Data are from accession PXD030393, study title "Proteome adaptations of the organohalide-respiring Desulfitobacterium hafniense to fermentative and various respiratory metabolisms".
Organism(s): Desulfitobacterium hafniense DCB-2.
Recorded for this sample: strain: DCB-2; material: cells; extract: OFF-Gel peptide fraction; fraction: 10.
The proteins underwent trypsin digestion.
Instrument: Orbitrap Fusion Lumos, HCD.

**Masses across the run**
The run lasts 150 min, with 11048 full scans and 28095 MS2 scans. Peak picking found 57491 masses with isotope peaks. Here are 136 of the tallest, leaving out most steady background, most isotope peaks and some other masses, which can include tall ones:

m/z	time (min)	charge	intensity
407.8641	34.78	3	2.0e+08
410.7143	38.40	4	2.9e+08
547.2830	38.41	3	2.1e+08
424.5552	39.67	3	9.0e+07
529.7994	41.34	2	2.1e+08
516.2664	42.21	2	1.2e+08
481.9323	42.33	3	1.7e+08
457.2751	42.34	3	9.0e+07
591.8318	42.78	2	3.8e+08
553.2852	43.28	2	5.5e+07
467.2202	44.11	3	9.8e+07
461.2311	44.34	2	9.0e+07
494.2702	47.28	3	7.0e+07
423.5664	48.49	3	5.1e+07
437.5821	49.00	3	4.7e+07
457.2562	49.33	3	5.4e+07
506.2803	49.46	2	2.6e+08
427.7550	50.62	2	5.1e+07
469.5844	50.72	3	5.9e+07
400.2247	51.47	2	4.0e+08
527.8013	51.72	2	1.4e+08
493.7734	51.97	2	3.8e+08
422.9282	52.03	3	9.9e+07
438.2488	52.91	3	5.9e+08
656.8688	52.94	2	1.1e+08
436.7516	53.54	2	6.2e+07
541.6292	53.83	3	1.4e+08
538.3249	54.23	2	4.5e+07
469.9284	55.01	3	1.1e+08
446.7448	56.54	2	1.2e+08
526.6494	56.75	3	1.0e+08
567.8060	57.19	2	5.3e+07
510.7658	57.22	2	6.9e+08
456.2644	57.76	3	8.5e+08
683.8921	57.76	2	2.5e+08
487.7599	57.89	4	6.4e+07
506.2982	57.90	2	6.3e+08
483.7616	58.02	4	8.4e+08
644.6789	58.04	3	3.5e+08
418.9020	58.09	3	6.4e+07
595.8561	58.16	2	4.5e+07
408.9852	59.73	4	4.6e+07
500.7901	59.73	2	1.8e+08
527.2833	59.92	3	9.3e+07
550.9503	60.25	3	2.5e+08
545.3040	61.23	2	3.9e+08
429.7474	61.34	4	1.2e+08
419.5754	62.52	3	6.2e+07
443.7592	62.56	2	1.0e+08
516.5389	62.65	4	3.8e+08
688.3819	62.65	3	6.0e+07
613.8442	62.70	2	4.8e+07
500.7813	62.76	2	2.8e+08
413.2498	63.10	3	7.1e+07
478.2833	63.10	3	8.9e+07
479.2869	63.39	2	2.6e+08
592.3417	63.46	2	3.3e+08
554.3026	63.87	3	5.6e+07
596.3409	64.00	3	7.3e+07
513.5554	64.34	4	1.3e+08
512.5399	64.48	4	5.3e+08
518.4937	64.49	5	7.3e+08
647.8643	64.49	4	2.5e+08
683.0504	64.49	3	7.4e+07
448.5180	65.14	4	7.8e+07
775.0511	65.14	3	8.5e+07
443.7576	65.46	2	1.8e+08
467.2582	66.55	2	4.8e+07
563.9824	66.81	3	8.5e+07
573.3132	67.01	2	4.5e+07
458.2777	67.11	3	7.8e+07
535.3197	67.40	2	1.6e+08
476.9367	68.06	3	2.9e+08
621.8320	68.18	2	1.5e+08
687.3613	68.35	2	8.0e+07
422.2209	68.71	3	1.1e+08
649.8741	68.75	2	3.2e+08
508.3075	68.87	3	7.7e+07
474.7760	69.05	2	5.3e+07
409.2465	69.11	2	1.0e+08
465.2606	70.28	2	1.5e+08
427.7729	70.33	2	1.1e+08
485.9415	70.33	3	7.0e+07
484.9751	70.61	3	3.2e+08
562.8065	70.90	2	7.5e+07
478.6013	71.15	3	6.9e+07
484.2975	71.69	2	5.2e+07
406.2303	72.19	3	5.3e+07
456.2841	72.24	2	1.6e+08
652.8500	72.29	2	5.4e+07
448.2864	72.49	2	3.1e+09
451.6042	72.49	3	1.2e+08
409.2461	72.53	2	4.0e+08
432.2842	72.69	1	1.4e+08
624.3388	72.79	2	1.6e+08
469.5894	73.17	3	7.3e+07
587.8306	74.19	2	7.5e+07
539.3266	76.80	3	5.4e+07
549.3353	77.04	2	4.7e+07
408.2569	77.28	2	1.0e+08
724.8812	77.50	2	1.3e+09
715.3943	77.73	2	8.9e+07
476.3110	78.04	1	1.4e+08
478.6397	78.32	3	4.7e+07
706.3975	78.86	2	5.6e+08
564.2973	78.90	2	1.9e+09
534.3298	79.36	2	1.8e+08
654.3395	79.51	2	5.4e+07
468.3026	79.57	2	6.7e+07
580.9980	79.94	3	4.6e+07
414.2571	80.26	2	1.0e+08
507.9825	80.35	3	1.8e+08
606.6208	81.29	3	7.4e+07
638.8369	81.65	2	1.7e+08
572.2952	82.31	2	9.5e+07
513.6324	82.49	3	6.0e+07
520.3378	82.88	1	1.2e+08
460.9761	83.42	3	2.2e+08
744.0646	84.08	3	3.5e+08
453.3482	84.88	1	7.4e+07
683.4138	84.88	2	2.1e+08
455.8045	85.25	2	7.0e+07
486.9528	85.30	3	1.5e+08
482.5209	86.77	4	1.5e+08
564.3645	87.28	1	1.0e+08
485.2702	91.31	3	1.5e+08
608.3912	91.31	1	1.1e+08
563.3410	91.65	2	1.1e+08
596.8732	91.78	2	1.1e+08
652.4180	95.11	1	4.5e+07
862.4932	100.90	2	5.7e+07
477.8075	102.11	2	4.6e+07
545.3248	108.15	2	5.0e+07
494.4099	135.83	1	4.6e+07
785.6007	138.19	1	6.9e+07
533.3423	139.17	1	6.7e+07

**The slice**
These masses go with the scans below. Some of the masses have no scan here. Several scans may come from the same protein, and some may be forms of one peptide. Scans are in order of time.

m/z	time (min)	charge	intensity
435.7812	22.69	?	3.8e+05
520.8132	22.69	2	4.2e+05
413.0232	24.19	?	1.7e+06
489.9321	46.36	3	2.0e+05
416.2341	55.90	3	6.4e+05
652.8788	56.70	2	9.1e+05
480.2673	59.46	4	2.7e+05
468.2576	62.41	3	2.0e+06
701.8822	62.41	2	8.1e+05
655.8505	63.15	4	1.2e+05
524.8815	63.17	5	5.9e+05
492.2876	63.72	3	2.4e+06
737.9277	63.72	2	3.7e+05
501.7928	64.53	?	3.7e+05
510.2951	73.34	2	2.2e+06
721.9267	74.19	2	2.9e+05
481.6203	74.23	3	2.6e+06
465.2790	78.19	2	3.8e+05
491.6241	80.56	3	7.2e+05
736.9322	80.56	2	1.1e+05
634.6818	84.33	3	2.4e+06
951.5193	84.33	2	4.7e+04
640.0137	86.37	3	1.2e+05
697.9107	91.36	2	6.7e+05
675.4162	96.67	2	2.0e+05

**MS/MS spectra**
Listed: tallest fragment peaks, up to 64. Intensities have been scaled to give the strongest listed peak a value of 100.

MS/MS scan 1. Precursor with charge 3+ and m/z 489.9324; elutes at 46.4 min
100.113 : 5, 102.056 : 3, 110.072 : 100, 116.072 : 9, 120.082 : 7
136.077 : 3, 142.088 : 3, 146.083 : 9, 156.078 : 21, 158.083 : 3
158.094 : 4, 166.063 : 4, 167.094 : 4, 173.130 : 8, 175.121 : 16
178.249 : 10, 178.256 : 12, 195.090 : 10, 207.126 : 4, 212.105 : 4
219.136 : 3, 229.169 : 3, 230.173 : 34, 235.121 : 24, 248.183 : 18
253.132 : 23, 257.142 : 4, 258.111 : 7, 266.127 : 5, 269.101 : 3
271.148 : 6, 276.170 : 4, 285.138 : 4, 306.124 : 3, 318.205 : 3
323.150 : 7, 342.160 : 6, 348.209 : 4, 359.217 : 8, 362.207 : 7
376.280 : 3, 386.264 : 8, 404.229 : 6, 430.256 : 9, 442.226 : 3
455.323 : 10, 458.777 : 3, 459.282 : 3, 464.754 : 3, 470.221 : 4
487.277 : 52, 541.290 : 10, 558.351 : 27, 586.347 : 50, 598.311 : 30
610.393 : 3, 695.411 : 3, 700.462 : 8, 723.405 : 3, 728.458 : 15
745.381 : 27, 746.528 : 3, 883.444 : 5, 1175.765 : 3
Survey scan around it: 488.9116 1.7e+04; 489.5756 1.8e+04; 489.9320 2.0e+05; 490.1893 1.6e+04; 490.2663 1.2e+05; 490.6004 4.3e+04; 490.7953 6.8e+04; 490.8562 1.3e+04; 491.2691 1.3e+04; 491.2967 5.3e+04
Shortlist:
1. [+229.1629]-EAGVHFGHQTR, high
Peaks accounted for: H immonium = 110.07, b3 = 487.28, b4 = 586.35, tag ion = 230.17, y5 = 598.31, y6 = 745.38, a4 = 558.35, y1 = 175.12, y4 = 541.29, int GH = 195.09, b2 = 430.26, b1 = 359.22, F immonium = 120.08, int GHQ = 323.15, b5²⁺ = 362.21, y3 = 404.23, y4²⁺ = 271.15, int HFG = 342.16, int HQ = 266.13, y1-NH3 = 158.09, y2 = 276.17, int GH-CO = 167.09, int HF-CO = 257.14, int HF = 285.14, int FGHQ = 470.22, a3 = 459.28, b5 = 723.41, E immonium = 102.06, a5 = 695.41

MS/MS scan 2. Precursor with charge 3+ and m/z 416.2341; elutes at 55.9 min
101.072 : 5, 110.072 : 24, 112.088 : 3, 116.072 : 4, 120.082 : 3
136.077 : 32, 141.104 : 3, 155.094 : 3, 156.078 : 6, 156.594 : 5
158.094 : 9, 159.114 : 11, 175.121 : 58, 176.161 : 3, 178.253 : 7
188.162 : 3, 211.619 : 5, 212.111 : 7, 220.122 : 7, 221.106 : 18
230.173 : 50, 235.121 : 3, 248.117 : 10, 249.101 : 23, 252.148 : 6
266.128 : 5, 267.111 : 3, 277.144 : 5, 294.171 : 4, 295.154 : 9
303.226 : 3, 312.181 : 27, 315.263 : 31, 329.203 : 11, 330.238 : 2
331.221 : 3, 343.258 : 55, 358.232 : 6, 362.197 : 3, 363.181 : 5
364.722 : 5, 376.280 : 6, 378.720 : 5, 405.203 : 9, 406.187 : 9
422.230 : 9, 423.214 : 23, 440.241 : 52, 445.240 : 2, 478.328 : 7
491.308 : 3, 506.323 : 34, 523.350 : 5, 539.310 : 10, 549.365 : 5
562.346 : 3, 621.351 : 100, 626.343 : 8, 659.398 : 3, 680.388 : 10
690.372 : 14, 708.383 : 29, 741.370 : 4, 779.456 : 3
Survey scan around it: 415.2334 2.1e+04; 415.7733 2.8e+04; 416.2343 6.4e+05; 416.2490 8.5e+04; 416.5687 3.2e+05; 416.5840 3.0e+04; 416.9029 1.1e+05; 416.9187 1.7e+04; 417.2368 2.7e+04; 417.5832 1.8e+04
Shortlist:
1. [+229.1629]-IYDSVQHR, high
Peaks accounted for: b3 = 621.35, y1 = 175.12, b1 = 343.26, y3 = 440.24, tag ion = 230.17, b2 = 506.32, Y immonium = 136.08, a1 = 315.26, b4 = 708.38, y2 = 312.18, H immonium = 110.07, y3-NH3 = 423.21, b4-H2O = 690.37, a4 = 680.39, y4 = 539.31, y2-NH3 = 295.15, y1-NH3 = 158.09, y3-H2O = 422.23, y5 = 626.34, y3-NH3²⁺ = 212.11, a2 = 478.33, int QH = 266.13, y2²⁺ = 156.59, Q immonium = 101.07, y6 = 741.37, y2-H2O = 294.17, R-NH3 immonium = 112.09

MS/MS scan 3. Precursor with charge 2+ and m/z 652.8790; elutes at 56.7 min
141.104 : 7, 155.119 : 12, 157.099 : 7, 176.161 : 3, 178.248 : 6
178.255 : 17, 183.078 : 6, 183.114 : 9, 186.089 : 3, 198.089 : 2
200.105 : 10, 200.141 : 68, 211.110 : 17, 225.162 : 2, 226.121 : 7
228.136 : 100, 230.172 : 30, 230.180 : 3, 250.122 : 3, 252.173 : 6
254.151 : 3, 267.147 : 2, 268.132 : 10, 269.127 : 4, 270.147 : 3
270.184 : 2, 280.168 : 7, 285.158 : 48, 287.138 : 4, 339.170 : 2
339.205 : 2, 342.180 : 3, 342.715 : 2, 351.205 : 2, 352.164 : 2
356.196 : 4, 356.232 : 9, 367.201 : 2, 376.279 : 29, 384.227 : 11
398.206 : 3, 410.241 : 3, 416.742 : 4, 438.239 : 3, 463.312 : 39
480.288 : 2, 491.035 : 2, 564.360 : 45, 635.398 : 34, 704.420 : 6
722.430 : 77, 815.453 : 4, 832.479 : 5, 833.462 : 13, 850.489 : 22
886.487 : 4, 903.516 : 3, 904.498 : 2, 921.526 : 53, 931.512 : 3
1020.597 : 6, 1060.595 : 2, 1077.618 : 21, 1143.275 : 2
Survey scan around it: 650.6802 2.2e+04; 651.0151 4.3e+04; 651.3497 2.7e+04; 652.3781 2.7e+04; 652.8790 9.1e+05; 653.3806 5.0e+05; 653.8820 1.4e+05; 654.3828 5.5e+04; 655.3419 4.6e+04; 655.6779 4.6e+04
Shortlist:
1. NIGVAQSATSK[+229.1629], high
Peaks accounted for: b2 = 228.14, y5 = 722.43, a2 = 200.14, y7 = 921.53, b3 = 285.16, y3 = 564.36, y2 = 463.31, y4 = 635.40, tag ion = 230.17, y1 = 376.28, y6 = 850.49, y9 = 1077.62, b2-NH3 = 211.11, y6-NH3 = 833.46, b4 = 384.23, int AQ = 200.11, b3-NH3 = 268.13, a4 = 356.23, int GV = 157.10, y8 = 1020.60, y5-H2O = 704.42, y6-H2O = 832.48, y6-H2O²⁺ = 416.74, int AQS = 287.14, int GVAQ = 356.20, int AQS-H2O = 269.13, y7-H2O = 903.52, b5-NH3 = 438.24, y7-NH3 = 904.50, int IGV = 270.18, b3-H2O = 267.15, b4-NH3 = 367.20, y9-NH3 = 1060.60

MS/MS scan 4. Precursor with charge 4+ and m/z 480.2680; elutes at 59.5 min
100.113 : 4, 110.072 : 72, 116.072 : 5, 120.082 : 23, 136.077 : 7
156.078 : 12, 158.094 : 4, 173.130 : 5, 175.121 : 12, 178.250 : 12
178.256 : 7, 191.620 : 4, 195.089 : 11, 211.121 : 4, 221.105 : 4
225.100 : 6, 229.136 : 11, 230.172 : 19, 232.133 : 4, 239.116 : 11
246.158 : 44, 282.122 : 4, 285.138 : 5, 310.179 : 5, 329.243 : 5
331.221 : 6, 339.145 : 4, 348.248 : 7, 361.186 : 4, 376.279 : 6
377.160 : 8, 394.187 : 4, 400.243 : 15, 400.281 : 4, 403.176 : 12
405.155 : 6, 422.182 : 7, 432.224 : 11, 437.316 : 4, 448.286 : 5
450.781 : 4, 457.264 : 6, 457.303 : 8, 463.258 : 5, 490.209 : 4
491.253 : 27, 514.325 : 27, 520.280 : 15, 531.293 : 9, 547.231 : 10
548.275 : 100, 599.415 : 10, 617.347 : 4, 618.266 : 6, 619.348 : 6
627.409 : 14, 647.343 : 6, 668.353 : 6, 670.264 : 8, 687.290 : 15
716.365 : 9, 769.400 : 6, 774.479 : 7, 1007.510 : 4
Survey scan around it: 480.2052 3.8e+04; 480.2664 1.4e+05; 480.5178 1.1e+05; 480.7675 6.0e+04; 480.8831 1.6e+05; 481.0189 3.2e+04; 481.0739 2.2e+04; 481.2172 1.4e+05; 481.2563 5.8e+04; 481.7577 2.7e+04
Shortlist:
1. [+229.1629]-VAGGIFHTHTHVADAR, high
Peaks accounted for: H immonium = 110.07, y2 = 246.16, b4 = 514.33, F immonium = 120.08, tag ion = 230.17, b5 = 627.41, y1 = 175.12, y4 = 432.22, a5 = 599.42, y5 = 531.29, b3 = 457.30, b6 = 774.48, y6 = 668.35, y7 = 769.40, b11³⁺ = 463.26, b1 = 329.24, b2 = 400.28, y1-NH3 = 158.09, y9 = 1007.51, y3 = 361.19

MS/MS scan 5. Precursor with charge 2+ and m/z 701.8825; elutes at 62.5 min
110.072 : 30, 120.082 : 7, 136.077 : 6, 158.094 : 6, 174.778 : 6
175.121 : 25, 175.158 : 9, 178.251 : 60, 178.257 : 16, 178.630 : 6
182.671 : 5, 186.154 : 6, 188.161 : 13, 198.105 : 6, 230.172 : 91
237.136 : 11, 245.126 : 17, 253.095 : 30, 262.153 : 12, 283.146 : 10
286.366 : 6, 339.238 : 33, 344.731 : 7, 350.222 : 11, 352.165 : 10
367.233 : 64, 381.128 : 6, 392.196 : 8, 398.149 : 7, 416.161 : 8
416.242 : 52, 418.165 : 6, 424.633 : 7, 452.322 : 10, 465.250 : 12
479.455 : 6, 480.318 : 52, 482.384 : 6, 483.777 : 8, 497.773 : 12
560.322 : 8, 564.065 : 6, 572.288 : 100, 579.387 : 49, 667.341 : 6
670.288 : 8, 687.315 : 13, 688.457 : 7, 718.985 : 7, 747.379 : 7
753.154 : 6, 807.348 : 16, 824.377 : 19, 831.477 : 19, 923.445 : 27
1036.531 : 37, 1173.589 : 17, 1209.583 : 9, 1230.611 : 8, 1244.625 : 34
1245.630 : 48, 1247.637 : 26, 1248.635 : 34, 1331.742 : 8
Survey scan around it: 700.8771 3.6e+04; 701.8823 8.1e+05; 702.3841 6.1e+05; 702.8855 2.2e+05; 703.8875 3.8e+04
Shortlist:
1. [+229.1629]-HLVHDYFSR, high
Peaks accounted for: y4 = 572.29, tag ion = 230.17, b1 = 367.23, b5²⁺ = 416.24, b2 = 480.32, b3 = 579.39, y8 = 1036.53, a1 = 339.24, int HD = 253.10, H immonium = 110.07, y7 = 923.45, y1 = 175.12, b5 = 831.48, y6 = 824.38, y2-NH3 = 245.13, y6-NH3 = 807.35, y5 = 687.32, y2 = 262.15, b6²⁺ = 497.77, int LVHD = 465.25, int VH = 237.14, int LVH = 350.22, int VHD = 352.17, a2 = 452.32, y5-NH3 = 670.29, y3-NH3 = 392.20, int HDY = 416.16, F immonium = 120.08, Y immonium = 136.08, y1-NH3 = 158.09

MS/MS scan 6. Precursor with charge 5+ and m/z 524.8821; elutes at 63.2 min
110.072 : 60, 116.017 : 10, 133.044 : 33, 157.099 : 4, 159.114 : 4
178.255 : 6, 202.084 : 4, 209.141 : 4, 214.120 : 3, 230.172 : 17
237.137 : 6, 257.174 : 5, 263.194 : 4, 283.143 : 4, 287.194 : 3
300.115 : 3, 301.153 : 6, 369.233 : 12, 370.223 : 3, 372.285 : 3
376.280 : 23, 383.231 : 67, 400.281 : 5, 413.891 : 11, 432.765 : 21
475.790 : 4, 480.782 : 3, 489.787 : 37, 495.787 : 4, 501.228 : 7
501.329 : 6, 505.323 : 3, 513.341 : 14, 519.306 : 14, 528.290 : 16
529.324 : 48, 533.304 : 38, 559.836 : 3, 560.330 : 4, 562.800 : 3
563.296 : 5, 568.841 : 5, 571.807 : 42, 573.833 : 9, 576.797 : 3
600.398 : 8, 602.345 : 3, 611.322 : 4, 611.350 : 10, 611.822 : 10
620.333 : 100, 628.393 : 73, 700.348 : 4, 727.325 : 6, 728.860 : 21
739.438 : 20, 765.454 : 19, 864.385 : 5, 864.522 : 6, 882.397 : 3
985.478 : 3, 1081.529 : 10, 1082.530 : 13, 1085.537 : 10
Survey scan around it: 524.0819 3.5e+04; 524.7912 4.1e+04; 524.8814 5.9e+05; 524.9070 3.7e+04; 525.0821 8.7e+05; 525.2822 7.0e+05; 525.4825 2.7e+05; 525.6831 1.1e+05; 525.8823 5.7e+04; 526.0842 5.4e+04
Shortlist:
1. [+229.1629]-GLEVHVNSVGC[+57.0215]PSC[+57.0215]RPEHK[+229.1629], high
Peaks accounted for: y8²⁺ = 620.33, b4 = 628.39, b5²⁺ = 383.23, H immonium = 110.07, b3 = 529.32, y7²⁺ = 571.81, b8²⁺ = 533.30, b7²⁺ = 489.79, C(cam) immonium = 133.04, y1 = 376.28, b6²⁺ = 432.77, y10²⁺ = 728.86, y4 = 739.44, b5 = 765.45, tag ion = 230.17, y6²⁺ = 528.29, y2 = 513.34, y8³⁺ = 413.89, b10²⁺ = 611.35, y8-NH3²⁺ = 611.82, b9-H2O²⁺ = 573.83, a4 = 600.40, int PSC[+57.0215]R = 501.23, a3 = 501.33, int VH = 237.14, int PSC[+57.0215]RPE = 727.33, b6 = 864.52, int VNS = 301.15, b2 = 400.28, y2²⁺ = 257.17, y7-NH3²⁺ = 563.30, y9²⁺ = 700.35, int NS = 202.08, int VH-CO = 209.14, y8-H2O²⁺ = 611.32, int VG = 157.10, int VNS-H2O = 283.14, b1 = 287.19, int VN = 214.12, b7-H2O²⁺ = 480.78, y7-H2O²⁺ = 562.80, y4²⁺ = 370.22, b10-H2O²⁺ = 602.35, a2 = 372.29

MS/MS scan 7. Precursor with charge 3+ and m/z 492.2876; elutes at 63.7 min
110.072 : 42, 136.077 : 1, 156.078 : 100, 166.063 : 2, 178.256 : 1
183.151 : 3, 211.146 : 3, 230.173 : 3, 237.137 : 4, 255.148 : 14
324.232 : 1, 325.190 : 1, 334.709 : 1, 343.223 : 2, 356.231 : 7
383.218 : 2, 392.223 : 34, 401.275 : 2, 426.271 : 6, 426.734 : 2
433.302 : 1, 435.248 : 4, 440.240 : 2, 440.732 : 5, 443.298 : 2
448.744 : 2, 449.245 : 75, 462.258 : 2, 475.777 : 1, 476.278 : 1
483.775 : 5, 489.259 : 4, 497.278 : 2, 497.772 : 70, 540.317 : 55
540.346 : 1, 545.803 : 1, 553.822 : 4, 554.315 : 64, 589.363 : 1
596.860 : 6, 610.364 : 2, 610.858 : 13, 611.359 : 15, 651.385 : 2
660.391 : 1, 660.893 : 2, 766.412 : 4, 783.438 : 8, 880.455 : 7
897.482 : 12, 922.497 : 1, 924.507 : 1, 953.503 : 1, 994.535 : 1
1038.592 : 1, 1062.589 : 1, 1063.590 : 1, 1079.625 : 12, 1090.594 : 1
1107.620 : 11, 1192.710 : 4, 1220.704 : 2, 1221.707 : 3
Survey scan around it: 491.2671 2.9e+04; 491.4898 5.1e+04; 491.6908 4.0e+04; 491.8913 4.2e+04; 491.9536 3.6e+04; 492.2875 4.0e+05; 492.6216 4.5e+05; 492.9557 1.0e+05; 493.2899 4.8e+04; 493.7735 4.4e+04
Shortlist:
1. [+229.1629]-GRPQDNPLIVH, high
Peaks accounted for: y1 = 156.08, b6²⁺ = 449.25, b7²⁺ = 497.77, b8²⁺ = 554.32, H immonium = 110.07, b5²⁺ = 392.22, b9²⁺ isotope = 611.36, y2 = 255.15, b9²⁺ = 610.86, b6 = 897.48, a8 = 1079.63, b8 = 1107.62, b5 = 783.44, b6-NH3 = 880.46, b2-NH3 = 426.27, b6-NH3²⁺ = 440.73, a9 = 1192.71, b7-NH3²⁺ = 489.26, y2-H2O = 237.14, b5-NH3 = 766.41, tag ion = 230.17, int PL-CO = 183.15, int PL = 211.15, b9 isotope = 1221.71, b9 = 1220.70, b2 = 443.30, b10²⁺ isotope = 660.89, b5-H2O²⁺ = 383.22, b4-NH3 = 651.39, b6-H2O²⁺ = 440.24, b10²⁺ = 660.39, int PLI = 324.23, int NPL = 325.19, b8-NH3²⁺ = 545.80, b7 = 994.54, b4²⁺ = 334.71, b8-NH3 = 1090.59, b3 = 540.35

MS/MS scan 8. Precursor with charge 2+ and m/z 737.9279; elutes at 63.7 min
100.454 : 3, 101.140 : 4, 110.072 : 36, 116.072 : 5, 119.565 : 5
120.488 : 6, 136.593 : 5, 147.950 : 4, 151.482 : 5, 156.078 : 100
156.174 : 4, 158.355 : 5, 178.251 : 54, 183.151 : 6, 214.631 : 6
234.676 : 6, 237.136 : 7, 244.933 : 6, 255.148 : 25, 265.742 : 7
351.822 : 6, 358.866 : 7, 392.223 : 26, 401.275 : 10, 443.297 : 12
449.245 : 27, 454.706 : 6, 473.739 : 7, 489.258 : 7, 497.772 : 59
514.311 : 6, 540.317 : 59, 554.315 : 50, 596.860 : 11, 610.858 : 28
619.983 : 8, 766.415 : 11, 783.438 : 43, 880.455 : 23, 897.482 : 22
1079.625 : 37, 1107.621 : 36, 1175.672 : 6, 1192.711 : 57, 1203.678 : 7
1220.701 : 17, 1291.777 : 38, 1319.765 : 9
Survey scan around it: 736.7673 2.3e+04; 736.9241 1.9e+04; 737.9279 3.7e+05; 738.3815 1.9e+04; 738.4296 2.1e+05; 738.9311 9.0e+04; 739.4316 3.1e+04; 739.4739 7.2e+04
The same neutral mass as scan 7, at another charge and at about the same time. Shared peaks include scan 7's b6²⁺, b7²⁺, b8, b8²⁺, b9, b9²⁺, y1 and y2.
Shortlist:
1. [+229.1629]-GRPQDNPLIVH, high
Peaks accounted for: y1 = 156.08, b7²⁺ = 497.77, a9 = 1192.71, b8²⁺ = 554.32, b5 = 783.44, a10 = 1291.78, a8 = 1079.63, b8 = 1107.62, H immonium = 110.07, b9²⁺ = 610.86, b6²⁺ = 449.25, b5²⁺ = 392.22, y2 = 255.15, b6-NH3 = 880.46, b6 = 897.48, b9 = 1220.70, b2 = 443.30, b5-NH3 = 766.42, b10 = 1319.77, b9-NH3 = 1203.68, b7-NH3²⁺ = 489.26, y2-H2O = 237.14

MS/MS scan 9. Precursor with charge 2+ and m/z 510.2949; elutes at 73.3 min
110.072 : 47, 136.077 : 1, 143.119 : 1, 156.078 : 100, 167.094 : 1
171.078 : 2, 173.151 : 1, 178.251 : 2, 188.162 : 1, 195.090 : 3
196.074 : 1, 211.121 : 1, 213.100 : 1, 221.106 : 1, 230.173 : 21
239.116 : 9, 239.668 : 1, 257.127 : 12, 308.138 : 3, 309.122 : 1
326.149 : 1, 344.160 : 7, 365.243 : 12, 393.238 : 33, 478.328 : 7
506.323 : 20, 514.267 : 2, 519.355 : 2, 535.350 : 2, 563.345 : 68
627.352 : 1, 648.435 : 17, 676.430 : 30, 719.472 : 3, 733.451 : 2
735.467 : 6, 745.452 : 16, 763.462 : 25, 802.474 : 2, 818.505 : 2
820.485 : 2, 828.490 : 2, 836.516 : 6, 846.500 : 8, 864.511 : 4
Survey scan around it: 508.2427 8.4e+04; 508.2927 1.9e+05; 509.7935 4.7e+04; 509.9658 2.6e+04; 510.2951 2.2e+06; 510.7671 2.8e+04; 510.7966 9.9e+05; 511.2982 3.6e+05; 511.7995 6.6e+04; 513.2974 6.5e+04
Shortlist:
1. [+229.1629]-YIGISTH, high
Peaks accounted for: y1 = 156.08, b3 = 563.35, H immonium = 110.07, b1 = 393.24, b4 = 676.43, b5 = 763.46, tag ion = 230.17, b2 = 506.32, a4 = 648.44, b5-H2O = 745.45, y2 = 257.13, a1 = 365.24, y2-H2O = 239.12, b6-H2O = 846.50, a2 = 478.33, y3 = 344.16, a6 = 836.52, a5 = 735.47, b6 = 864.51, y5 = 514.27, a3 = 535.35, Y immonium = 136.08, y3-H2O = 326.15, y6 = 627.35

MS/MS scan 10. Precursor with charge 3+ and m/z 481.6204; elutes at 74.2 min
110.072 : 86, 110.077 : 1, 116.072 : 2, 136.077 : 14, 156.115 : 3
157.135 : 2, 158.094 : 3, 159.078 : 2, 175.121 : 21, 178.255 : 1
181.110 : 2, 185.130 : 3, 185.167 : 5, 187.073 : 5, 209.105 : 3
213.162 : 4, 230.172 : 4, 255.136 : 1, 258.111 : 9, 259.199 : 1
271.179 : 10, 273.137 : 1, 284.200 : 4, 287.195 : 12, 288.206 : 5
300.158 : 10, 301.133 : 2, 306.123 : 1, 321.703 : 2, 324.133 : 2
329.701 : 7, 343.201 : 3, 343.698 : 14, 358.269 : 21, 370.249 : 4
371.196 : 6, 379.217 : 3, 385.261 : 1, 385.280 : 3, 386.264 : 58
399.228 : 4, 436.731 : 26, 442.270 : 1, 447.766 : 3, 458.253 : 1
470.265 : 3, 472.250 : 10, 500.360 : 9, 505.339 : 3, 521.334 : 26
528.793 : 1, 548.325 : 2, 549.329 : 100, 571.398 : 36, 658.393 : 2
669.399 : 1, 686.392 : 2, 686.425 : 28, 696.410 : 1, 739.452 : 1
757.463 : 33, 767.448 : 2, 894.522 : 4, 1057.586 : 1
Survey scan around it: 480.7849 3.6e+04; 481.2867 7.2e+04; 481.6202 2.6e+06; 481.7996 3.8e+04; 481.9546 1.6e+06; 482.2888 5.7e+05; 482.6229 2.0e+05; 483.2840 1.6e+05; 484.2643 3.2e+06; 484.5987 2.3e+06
Shortlist:
1. [+229.1629]-GVYHADALVIR, high
Peaks accounted for: b3 = 549.33, H immonium = 110.07, b2 = 386.26, y5 = 571.40, y7 = 757.46, y6 = 686.43, b6²⁺ = 436.73, a3 = 521.33, y1 = 175.12, a2 = 358.27, b4²⁺ = 343.70, Y immonium = 136.08, b1 = 287.20, y2-NH3 = 271.18, b7²⁺ = 472.25, int DAL = 300.16, int ADA = 258.11, y4 = 500.36, int ADAL = 371.20, y2 = 288.21, int LV-CO = 185.17, int AD = 187.07, y3-NH3 = 370.25, int LV = 213.16, int DALV = 399.23, y8 = 894.52, int ALV = 284.20, tag ion = 230.17, y1-NH3 = 158.09, int HA = 209.11, int AL = 185.13, y8²⁺ = 447.77, b5²⁺ = 379.22, int HAD = 324.13, b4 = 686.39, a4 = 658.39, int YH = 301.13, int AL-CO = 157.14, int HA-CO = 181.11, int AD-CO = 159.08, a1 = 259.20, y6-NH3 = 669.40, y7-H2O = 739.45, b8²⁺ = 528.79, int YH-CO = 273.14, y9 = 1057.59

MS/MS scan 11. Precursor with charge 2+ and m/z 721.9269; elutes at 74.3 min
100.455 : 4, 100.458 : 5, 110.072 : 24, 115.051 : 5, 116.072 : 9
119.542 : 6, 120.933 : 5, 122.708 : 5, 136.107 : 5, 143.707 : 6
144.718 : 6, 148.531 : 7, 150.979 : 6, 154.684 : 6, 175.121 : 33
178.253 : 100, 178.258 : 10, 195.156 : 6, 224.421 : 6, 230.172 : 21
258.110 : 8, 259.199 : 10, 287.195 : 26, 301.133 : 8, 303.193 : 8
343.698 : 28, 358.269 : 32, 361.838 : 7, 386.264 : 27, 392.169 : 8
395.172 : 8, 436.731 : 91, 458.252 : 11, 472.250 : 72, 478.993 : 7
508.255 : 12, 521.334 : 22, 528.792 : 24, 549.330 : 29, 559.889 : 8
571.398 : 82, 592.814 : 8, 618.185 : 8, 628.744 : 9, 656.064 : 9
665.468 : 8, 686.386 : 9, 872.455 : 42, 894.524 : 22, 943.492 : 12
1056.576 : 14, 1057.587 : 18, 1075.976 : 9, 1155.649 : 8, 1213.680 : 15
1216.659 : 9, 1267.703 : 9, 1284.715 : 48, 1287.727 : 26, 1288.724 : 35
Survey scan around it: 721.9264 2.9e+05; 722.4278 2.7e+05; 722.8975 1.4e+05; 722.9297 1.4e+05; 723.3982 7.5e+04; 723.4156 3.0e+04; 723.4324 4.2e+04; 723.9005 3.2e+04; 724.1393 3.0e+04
The same neutral mass as scan 10, in a different charge state and at about the same time. The peaks in common include that scan's b4, b6²⁺, b7²⁺, b8²⁺, y1, y5, y8 and y9.
Shortlist:
1. [+229.1629]-GVYHADALVIR, high
Peaks accounted for: b6²⁺ = 436.73, y5 = 571.40, b7²⁺ = 472.25, b6 = 872.46, y1 = 175.12, a2 = 358.27, b3 = 549.33, b2 = 386.26, b1 = 287.20, b8²⁺ = 528.79, H immonium = 110.07, y8 = 894.52, a3 = 521.33, tag ion = 230.17, y9 = 1057.59, b8 = 1056.58, b7 = 943.49, a1 = 259.20, b4 = 686.39, b9 = 1155.65, int YH = 301.13, int HADA = 395.17, int ADA = 258.11

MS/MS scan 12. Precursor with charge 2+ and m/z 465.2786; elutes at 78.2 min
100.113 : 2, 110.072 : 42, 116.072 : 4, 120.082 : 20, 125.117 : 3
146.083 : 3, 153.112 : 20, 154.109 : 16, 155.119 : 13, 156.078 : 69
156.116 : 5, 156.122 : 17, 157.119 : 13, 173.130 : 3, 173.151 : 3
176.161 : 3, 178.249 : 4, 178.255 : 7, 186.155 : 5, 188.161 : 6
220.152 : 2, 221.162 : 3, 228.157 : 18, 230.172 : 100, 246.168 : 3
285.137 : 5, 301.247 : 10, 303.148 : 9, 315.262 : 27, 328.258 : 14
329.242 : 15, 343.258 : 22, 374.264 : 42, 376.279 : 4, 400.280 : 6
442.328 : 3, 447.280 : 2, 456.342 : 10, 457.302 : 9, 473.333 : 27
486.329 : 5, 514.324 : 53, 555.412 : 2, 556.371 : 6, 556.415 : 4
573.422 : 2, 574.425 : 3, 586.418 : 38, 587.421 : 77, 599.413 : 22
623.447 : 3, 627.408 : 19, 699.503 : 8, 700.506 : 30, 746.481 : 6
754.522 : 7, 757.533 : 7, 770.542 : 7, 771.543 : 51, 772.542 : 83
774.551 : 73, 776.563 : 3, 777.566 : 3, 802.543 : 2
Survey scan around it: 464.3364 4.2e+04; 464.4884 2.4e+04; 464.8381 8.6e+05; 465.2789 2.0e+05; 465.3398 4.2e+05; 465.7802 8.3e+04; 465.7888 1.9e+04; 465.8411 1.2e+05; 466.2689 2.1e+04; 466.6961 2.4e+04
Compared with scan 4, the neutral mass is about 988.50 Da lighter. Recurring here: scan 4's b1, b2, b3, b4 and b5.
Shortlist:
1. [+229.1629]-VAGGIFH, high
Peaks accounted for: tag ion = 230.17, y1 = 156.08, b4 = 514.32, H immonium = 110.07, a5 = 599.41, F immonium = 120.08, b5 = 627.41, b1 = 329.24, a1 = 301.25, y2 = 303.15, b3 = 457.30, b2 = 400.28, y2-H2O = 285.14, a4 = 486.33

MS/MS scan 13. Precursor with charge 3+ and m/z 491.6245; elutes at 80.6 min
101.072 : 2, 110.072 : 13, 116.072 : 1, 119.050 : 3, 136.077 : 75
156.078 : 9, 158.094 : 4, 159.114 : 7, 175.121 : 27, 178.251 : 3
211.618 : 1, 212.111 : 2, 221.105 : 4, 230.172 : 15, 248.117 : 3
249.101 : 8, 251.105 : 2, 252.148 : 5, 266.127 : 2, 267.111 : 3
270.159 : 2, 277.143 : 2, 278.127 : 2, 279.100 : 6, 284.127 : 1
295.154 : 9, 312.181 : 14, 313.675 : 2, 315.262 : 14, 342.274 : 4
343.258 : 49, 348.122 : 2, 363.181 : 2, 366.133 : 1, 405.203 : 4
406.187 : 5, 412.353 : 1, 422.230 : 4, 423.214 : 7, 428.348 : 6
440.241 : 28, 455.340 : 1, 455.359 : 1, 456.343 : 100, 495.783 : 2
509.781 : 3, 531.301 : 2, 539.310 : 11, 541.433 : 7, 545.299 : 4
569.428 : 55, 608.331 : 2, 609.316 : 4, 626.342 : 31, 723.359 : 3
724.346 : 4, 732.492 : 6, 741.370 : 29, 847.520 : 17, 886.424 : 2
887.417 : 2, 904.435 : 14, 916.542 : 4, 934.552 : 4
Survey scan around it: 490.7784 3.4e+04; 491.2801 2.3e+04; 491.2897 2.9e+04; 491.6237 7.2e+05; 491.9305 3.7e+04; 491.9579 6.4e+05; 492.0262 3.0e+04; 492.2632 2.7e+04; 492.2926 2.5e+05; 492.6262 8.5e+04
Relative to scan 2, this peptide measures about 226.17 Da heavier. The peaks in common include scan 2's b1, y1, y2, y3, y4, y5 and y6. Moved by the same mass: that scan's b2 to 732.49 (b4 here), b3 to 847.52 (b5 here), b4 to 934.55 (b6 here).
Shortlist:
1. [+229.1629]-ILIYDSVQHR, high
Peaks accounted for: b2 = 456.34, Y immonium = 136.08, b3 = 569.43, b1 = 343.26, y5 = 626.34, y6 = 741.37, y3 = 440.24, y1 = 175.12, b5 = 847.52, tag ion = 230.17, a1 = 315.26, y7 = 904.44, y2 = 312.18, H immonium = 110.07, y4 = 539.31, y2-NH3 = 295.15, y3-NH3 = 423.21, a3 = 541.43, a2 = 428.35, int YD = 279.10, b4 = 732.49, y3-H2O = 422.23, b6-H2O = 916.54, y5-NH3 = 609.32, b6 = 934.55, y6-NH3 = 724.35, y1-NH3 = 158.09, y6-H2O = 723.36, y3-NH3²⁺ = 212.11, int YDS-H2O = 348.12, y7-H2O = 886.42, int QH = 266.13, y5²⁺ = 313.68, y7-NH3 = 887.42, int YD-CO = 251.11, Q immonium = 101.07, y4²⁺ = 270.16, y5-H2O = 608.33, int YDS = 366.13

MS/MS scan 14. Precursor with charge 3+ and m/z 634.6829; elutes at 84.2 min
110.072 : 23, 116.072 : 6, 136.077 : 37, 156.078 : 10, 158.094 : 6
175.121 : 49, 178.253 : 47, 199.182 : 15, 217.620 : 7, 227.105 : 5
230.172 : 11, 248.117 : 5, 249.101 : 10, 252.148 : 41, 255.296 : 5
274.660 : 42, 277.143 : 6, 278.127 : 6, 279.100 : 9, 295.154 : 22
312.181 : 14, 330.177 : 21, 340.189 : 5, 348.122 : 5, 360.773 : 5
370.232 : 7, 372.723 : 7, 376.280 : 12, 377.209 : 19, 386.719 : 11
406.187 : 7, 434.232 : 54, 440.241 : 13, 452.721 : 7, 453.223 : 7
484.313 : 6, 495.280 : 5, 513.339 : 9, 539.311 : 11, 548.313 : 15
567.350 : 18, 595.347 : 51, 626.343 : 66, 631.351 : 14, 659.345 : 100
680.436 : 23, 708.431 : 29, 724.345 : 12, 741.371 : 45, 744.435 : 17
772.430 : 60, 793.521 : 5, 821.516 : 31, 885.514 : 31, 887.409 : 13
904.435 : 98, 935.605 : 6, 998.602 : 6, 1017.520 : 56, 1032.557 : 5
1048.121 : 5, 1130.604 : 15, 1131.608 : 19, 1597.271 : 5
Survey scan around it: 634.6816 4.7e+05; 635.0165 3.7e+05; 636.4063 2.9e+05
Compared with scan 13, this peptide measures about 429.18 Da heavier. The peaks in common include that scan's y1, y2, y3, y4, y5, y6 and y7. Moved by the same mass: scan 13's b1 to 772.43 (b5 here), b2 to 885.51 (b6 here), b3 to 998.60 (b7 here).
Shortlist:
1. [+229.1629]-M[+15.9949]GPQILIYDSVQHR, high
Peaks accounted for: b4 = 659.35, y7 = 904.44, y5 = 626.34, b5 = 772.43, y8 = 1017.52, b2 = 434.23, b4-CH4SO = 595.35, y1 = 175.12, y6 = 741.37, Y immonium = 136.08, b6-CH4SO = 821.52, b6 = 885.51, b5-CH4SO = 708.43, H immonium = 110.07, y2-NH3 = 295.15, b1 = 377.21, y9 isotope = 1131.61, a5 = 744.44, y9 = 1130.60, a4 = 631.35, y2 = 312.18, y7-NH3 = 887.41, y3 = 440.24, y6-NH3 = 724.35, y4 = 539.31, tag ion = 230.17, int YD = 279.10, y7²⁺ isotope = 453.22, b2-CH4SO = 370.23, y7²⁺ = 452.72, b7 = 998.60, y1-NH3 = 158.09

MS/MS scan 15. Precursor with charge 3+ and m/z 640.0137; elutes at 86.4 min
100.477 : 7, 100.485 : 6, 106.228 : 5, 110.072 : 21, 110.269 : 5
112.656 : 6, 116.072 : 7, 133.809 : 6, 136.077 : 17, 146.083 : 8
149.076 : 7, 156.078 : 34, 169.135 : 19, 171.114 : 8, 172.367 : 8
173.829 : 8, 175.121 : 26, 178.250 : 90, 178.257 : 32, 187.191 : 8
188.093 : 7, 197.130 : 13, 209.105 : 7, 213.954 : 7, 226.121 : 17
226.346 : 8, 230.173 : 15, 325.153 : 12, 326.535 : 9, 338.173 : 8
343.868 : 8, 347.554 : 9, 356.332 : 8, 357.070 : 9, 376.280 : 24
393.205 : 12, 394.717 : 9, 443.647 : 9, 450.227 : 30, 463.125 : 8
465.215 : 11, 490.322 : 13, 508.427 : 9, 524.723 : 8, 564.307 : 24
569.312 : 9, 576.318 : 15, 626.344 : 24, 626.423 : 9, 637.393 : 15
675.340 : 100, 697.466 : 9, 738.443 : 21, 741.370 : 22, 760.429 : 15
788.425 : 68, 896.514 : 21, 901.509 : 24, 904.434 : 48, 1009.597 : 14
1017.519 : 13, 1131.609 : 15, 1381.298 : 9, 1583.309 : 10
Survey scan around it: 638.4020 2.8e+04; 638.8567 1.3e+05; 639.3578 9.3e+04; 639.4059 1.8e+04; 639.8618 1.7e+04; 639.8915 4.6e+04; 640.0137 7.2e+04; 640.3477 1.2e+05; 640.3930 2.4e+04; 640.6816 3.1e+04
Compared with scan 14, the neutral mass is about 15.99 Da heavier. The peaks in common include that scan's y1, y5, y6, y7 and y8. Moved by the same mass: that scan's b1 to 393.21, b2 to 450.23, b4 to 675.34, b5 to 788.43, b6 to 901.51.
Shortlist:
1. [+229.1629]-M[+31.9898]GPQILIYDSVQHR, fairly high
Peaks accounted for: b4 = 675.34, b5 = 788.43, y7 = 904.43, b2 = 450.23, y1 = 175.12, y5 = 626.34, b6 = 901.51, y6 = 741.37, H immonium = 110.07, Y immonium = 136.08, a5 = 760.43, tag ion = 230.17, y8 = 1017.52, b1 = 393.21

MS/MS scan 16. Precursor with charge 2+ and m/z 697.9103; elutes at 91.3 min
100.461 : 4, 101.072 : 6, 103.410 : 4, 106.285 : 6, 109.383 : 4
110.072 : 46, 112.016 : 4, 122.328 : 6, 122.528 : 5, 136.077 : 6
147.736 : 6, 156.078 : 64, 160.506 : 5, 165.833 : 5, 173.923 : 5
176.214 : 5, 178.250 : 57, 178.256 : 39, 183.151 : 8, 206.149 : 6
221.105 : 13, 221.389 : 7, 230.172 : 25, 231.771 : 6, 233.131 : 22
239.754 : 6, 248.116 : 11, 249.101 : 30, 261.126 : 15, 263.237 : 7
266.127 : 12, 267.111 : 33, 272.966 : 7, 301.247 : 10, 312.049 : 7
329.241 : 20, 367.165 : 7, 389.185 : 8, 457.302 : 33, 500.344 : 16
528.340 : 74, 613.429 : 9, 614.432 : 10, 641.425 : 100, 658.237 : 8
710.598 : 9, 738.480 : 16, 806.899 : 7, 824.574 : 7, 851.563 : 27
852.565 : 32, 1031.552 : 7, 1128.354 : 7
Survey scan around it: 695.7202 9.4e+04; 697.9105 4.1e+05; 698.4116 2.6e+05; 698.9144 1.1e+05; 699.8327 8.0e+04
Shortlist:
1. [+229.1629]-VQALPLPYQH, high
Peaks accounted for: b4 = 641.43, b3 = 528.34, y1 = 156.08, H immonium = 110.07, y2-NH3 = 267.11, b2 = 457.30, b6 = 851.56, tag ion = 230.17, int PY-CO = 233.13, b1 = 329.24, a3 = 500.34, b5 = 738.48, int PY = 261.13, y2-H2O = 266.13, a1 = 301.25, a4 = 613.43, int PYQ = 389.19, Q immonium = 101.07, Y immonium = 136.08

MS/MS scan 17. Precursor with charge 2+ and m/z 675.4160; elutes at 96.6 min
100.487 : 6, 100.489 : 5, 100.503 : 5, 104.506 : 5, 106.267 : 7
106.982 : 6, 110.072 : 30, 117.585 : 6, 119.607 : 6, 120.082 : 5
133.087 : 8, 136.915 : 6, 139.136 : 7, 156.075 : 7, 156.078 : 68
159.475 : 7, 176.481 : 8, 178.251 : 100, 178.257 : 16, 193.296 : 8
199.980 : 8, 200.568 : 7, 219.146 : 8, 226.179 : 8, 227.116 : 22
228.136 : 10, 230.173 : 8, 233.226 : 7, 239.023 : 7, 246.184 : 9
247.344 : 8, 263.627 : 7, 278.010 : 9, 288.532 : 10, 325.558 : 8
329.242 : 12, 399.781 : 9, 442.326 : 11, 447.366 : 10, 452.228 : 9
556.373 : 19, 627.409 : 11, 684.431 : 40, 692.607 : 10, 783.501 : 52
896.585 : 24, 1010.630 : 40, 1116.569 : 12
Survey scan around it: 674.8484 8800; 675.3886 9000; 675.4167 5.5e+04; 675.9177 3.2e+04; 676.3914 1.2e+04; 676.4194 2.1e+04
Shortlist:
1. [+229.1629]-VLNAGVLNIAH, high
Peaks accounted for: y1 = 156.08, b6 = 783.50, b5 = 684.43, b8 = 1010.63, H immonium = 110.07, b7 = 896.59, y2 = 227.12, b3 = 556.37, b1 = 329.24, b2 = 442.33, b4 = 627.41, int LN = 228.14, tag ion = 230.17

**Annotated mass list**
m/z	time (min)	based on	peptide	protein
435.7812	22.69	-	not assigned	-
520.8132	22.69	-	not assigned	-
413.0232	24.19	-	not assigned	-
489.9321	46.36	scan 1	[+229.1629]-EAGVHFGHQTR	rpsB
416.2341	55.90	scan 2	[+229.1629]-IYDSVQHR	tRNA 2-selenouridine synthase (B8G092)
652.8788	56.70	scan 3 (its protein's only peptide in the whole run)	NIGVAQSATSK[+229.1629]	Extracellular solute-binding protein family 3 (B8FZM9) (rests on one peptide)
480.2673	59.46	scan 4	[+229.1629]-VAGGIFHTHTHVADAR	cbiD
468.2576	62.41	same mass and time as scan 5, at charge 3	[+229.1629]-HLVHDYFSR	tRNA 2-selenouridine synthase (B8G092)
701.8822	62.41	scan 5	[+229.1629]-HLVHDYFSR	tRNA 2-selenouridine synthase (B8G092)
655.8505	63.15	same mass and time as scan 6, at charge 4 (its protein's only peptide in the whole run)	[+229.1629]-GLEVHVNSVGC[+57.0215]PSC[+57.0215]RPEHK[+229.1629]	hisS (rests on one peptide)
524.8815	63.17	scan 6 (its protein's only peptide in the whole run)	[+229.1629]-GLEVHVNSVGC[+57.0215]PSC[+57.0215]RPEHK[+229.1629]	hisS (rests on one peptide)
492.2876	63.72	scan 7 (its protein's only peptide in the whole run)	[+229.1629]-GRPQDNPLIVH	Threonylcarbamoyl-AMP synthase (B8FZ74) (rests on one peptide)
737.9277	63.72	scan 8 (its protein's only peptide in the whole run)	[+229.1629]-GRPQDNPLIVH	Threonylcarbamoyl-AMP synthase (B8FZ74) (rests on one peptide)
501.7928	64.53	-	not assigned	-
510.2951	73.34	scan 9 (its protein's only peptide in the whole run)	[+229.1629]-YIGISTH	Aldo/keto reductase (B8FQC0) (rests on one peptide)
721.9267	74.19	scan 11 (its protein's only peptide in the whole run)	[+229.1629]-GVYHADALVIR	recO (rests on one peptide)
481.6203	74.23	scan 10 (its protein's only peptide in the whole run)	[+229.1629]-GVYHADALVIR	recO (rests on one peptide)
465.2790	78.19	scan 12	[+229.1629]-VAGGIFH	cbiD
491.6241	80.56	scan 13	[+229.1629]-ILIYDSVQHR	tRNA 2-selenouridine synthase (B8G092)
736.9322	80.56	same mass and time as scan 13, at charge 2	[+229.1629]-ILIYDSVQHR	tRNA 2-selenouridine synthase (B8G092)
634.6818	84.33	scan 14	[+229.1629]-M[+15.9949]GPQILIYDSVQHR	tRNA 2-selenouridine synthase (B8G092)
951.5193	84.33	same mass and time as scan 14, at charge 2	[+229.1629]-M[+15.9949]GPQILIYDSVQHR	tRNA 2-selenouridine synthase (B8G092)
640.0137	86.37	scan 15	[+229.1629]-M[+31.9898]GPQILIYDSVQHR	tRNA 2-selenouridine synthase (B8G092)
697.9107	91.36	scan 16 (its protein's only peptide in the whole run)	[+229.1629]-VQALPLPYQH	Adenylate cyclase (B8FUF5) (rests on one peptide)
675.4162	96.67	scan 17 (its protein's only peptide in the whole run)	[+229.1629]-VLNAGVLNIAH	Putative transcriptional regulator, PucR family (B8FZU5) (rests on one peptide)

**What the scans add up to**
- Scans 2, 5, 13, 14 and 15: 4 peptides of tRNA 2-selenouridine synthase (Dhaf_3130, B8G092). These scans cover residues 126-134 and 234-247 of its 358 residues.
- Scans 4 and 12: 2 peptides of Cobalt-precorrin-5B C(1)-methyltransferase (cbiD, Q24Q31). These scans cover residues 270-285 of its 387 residues.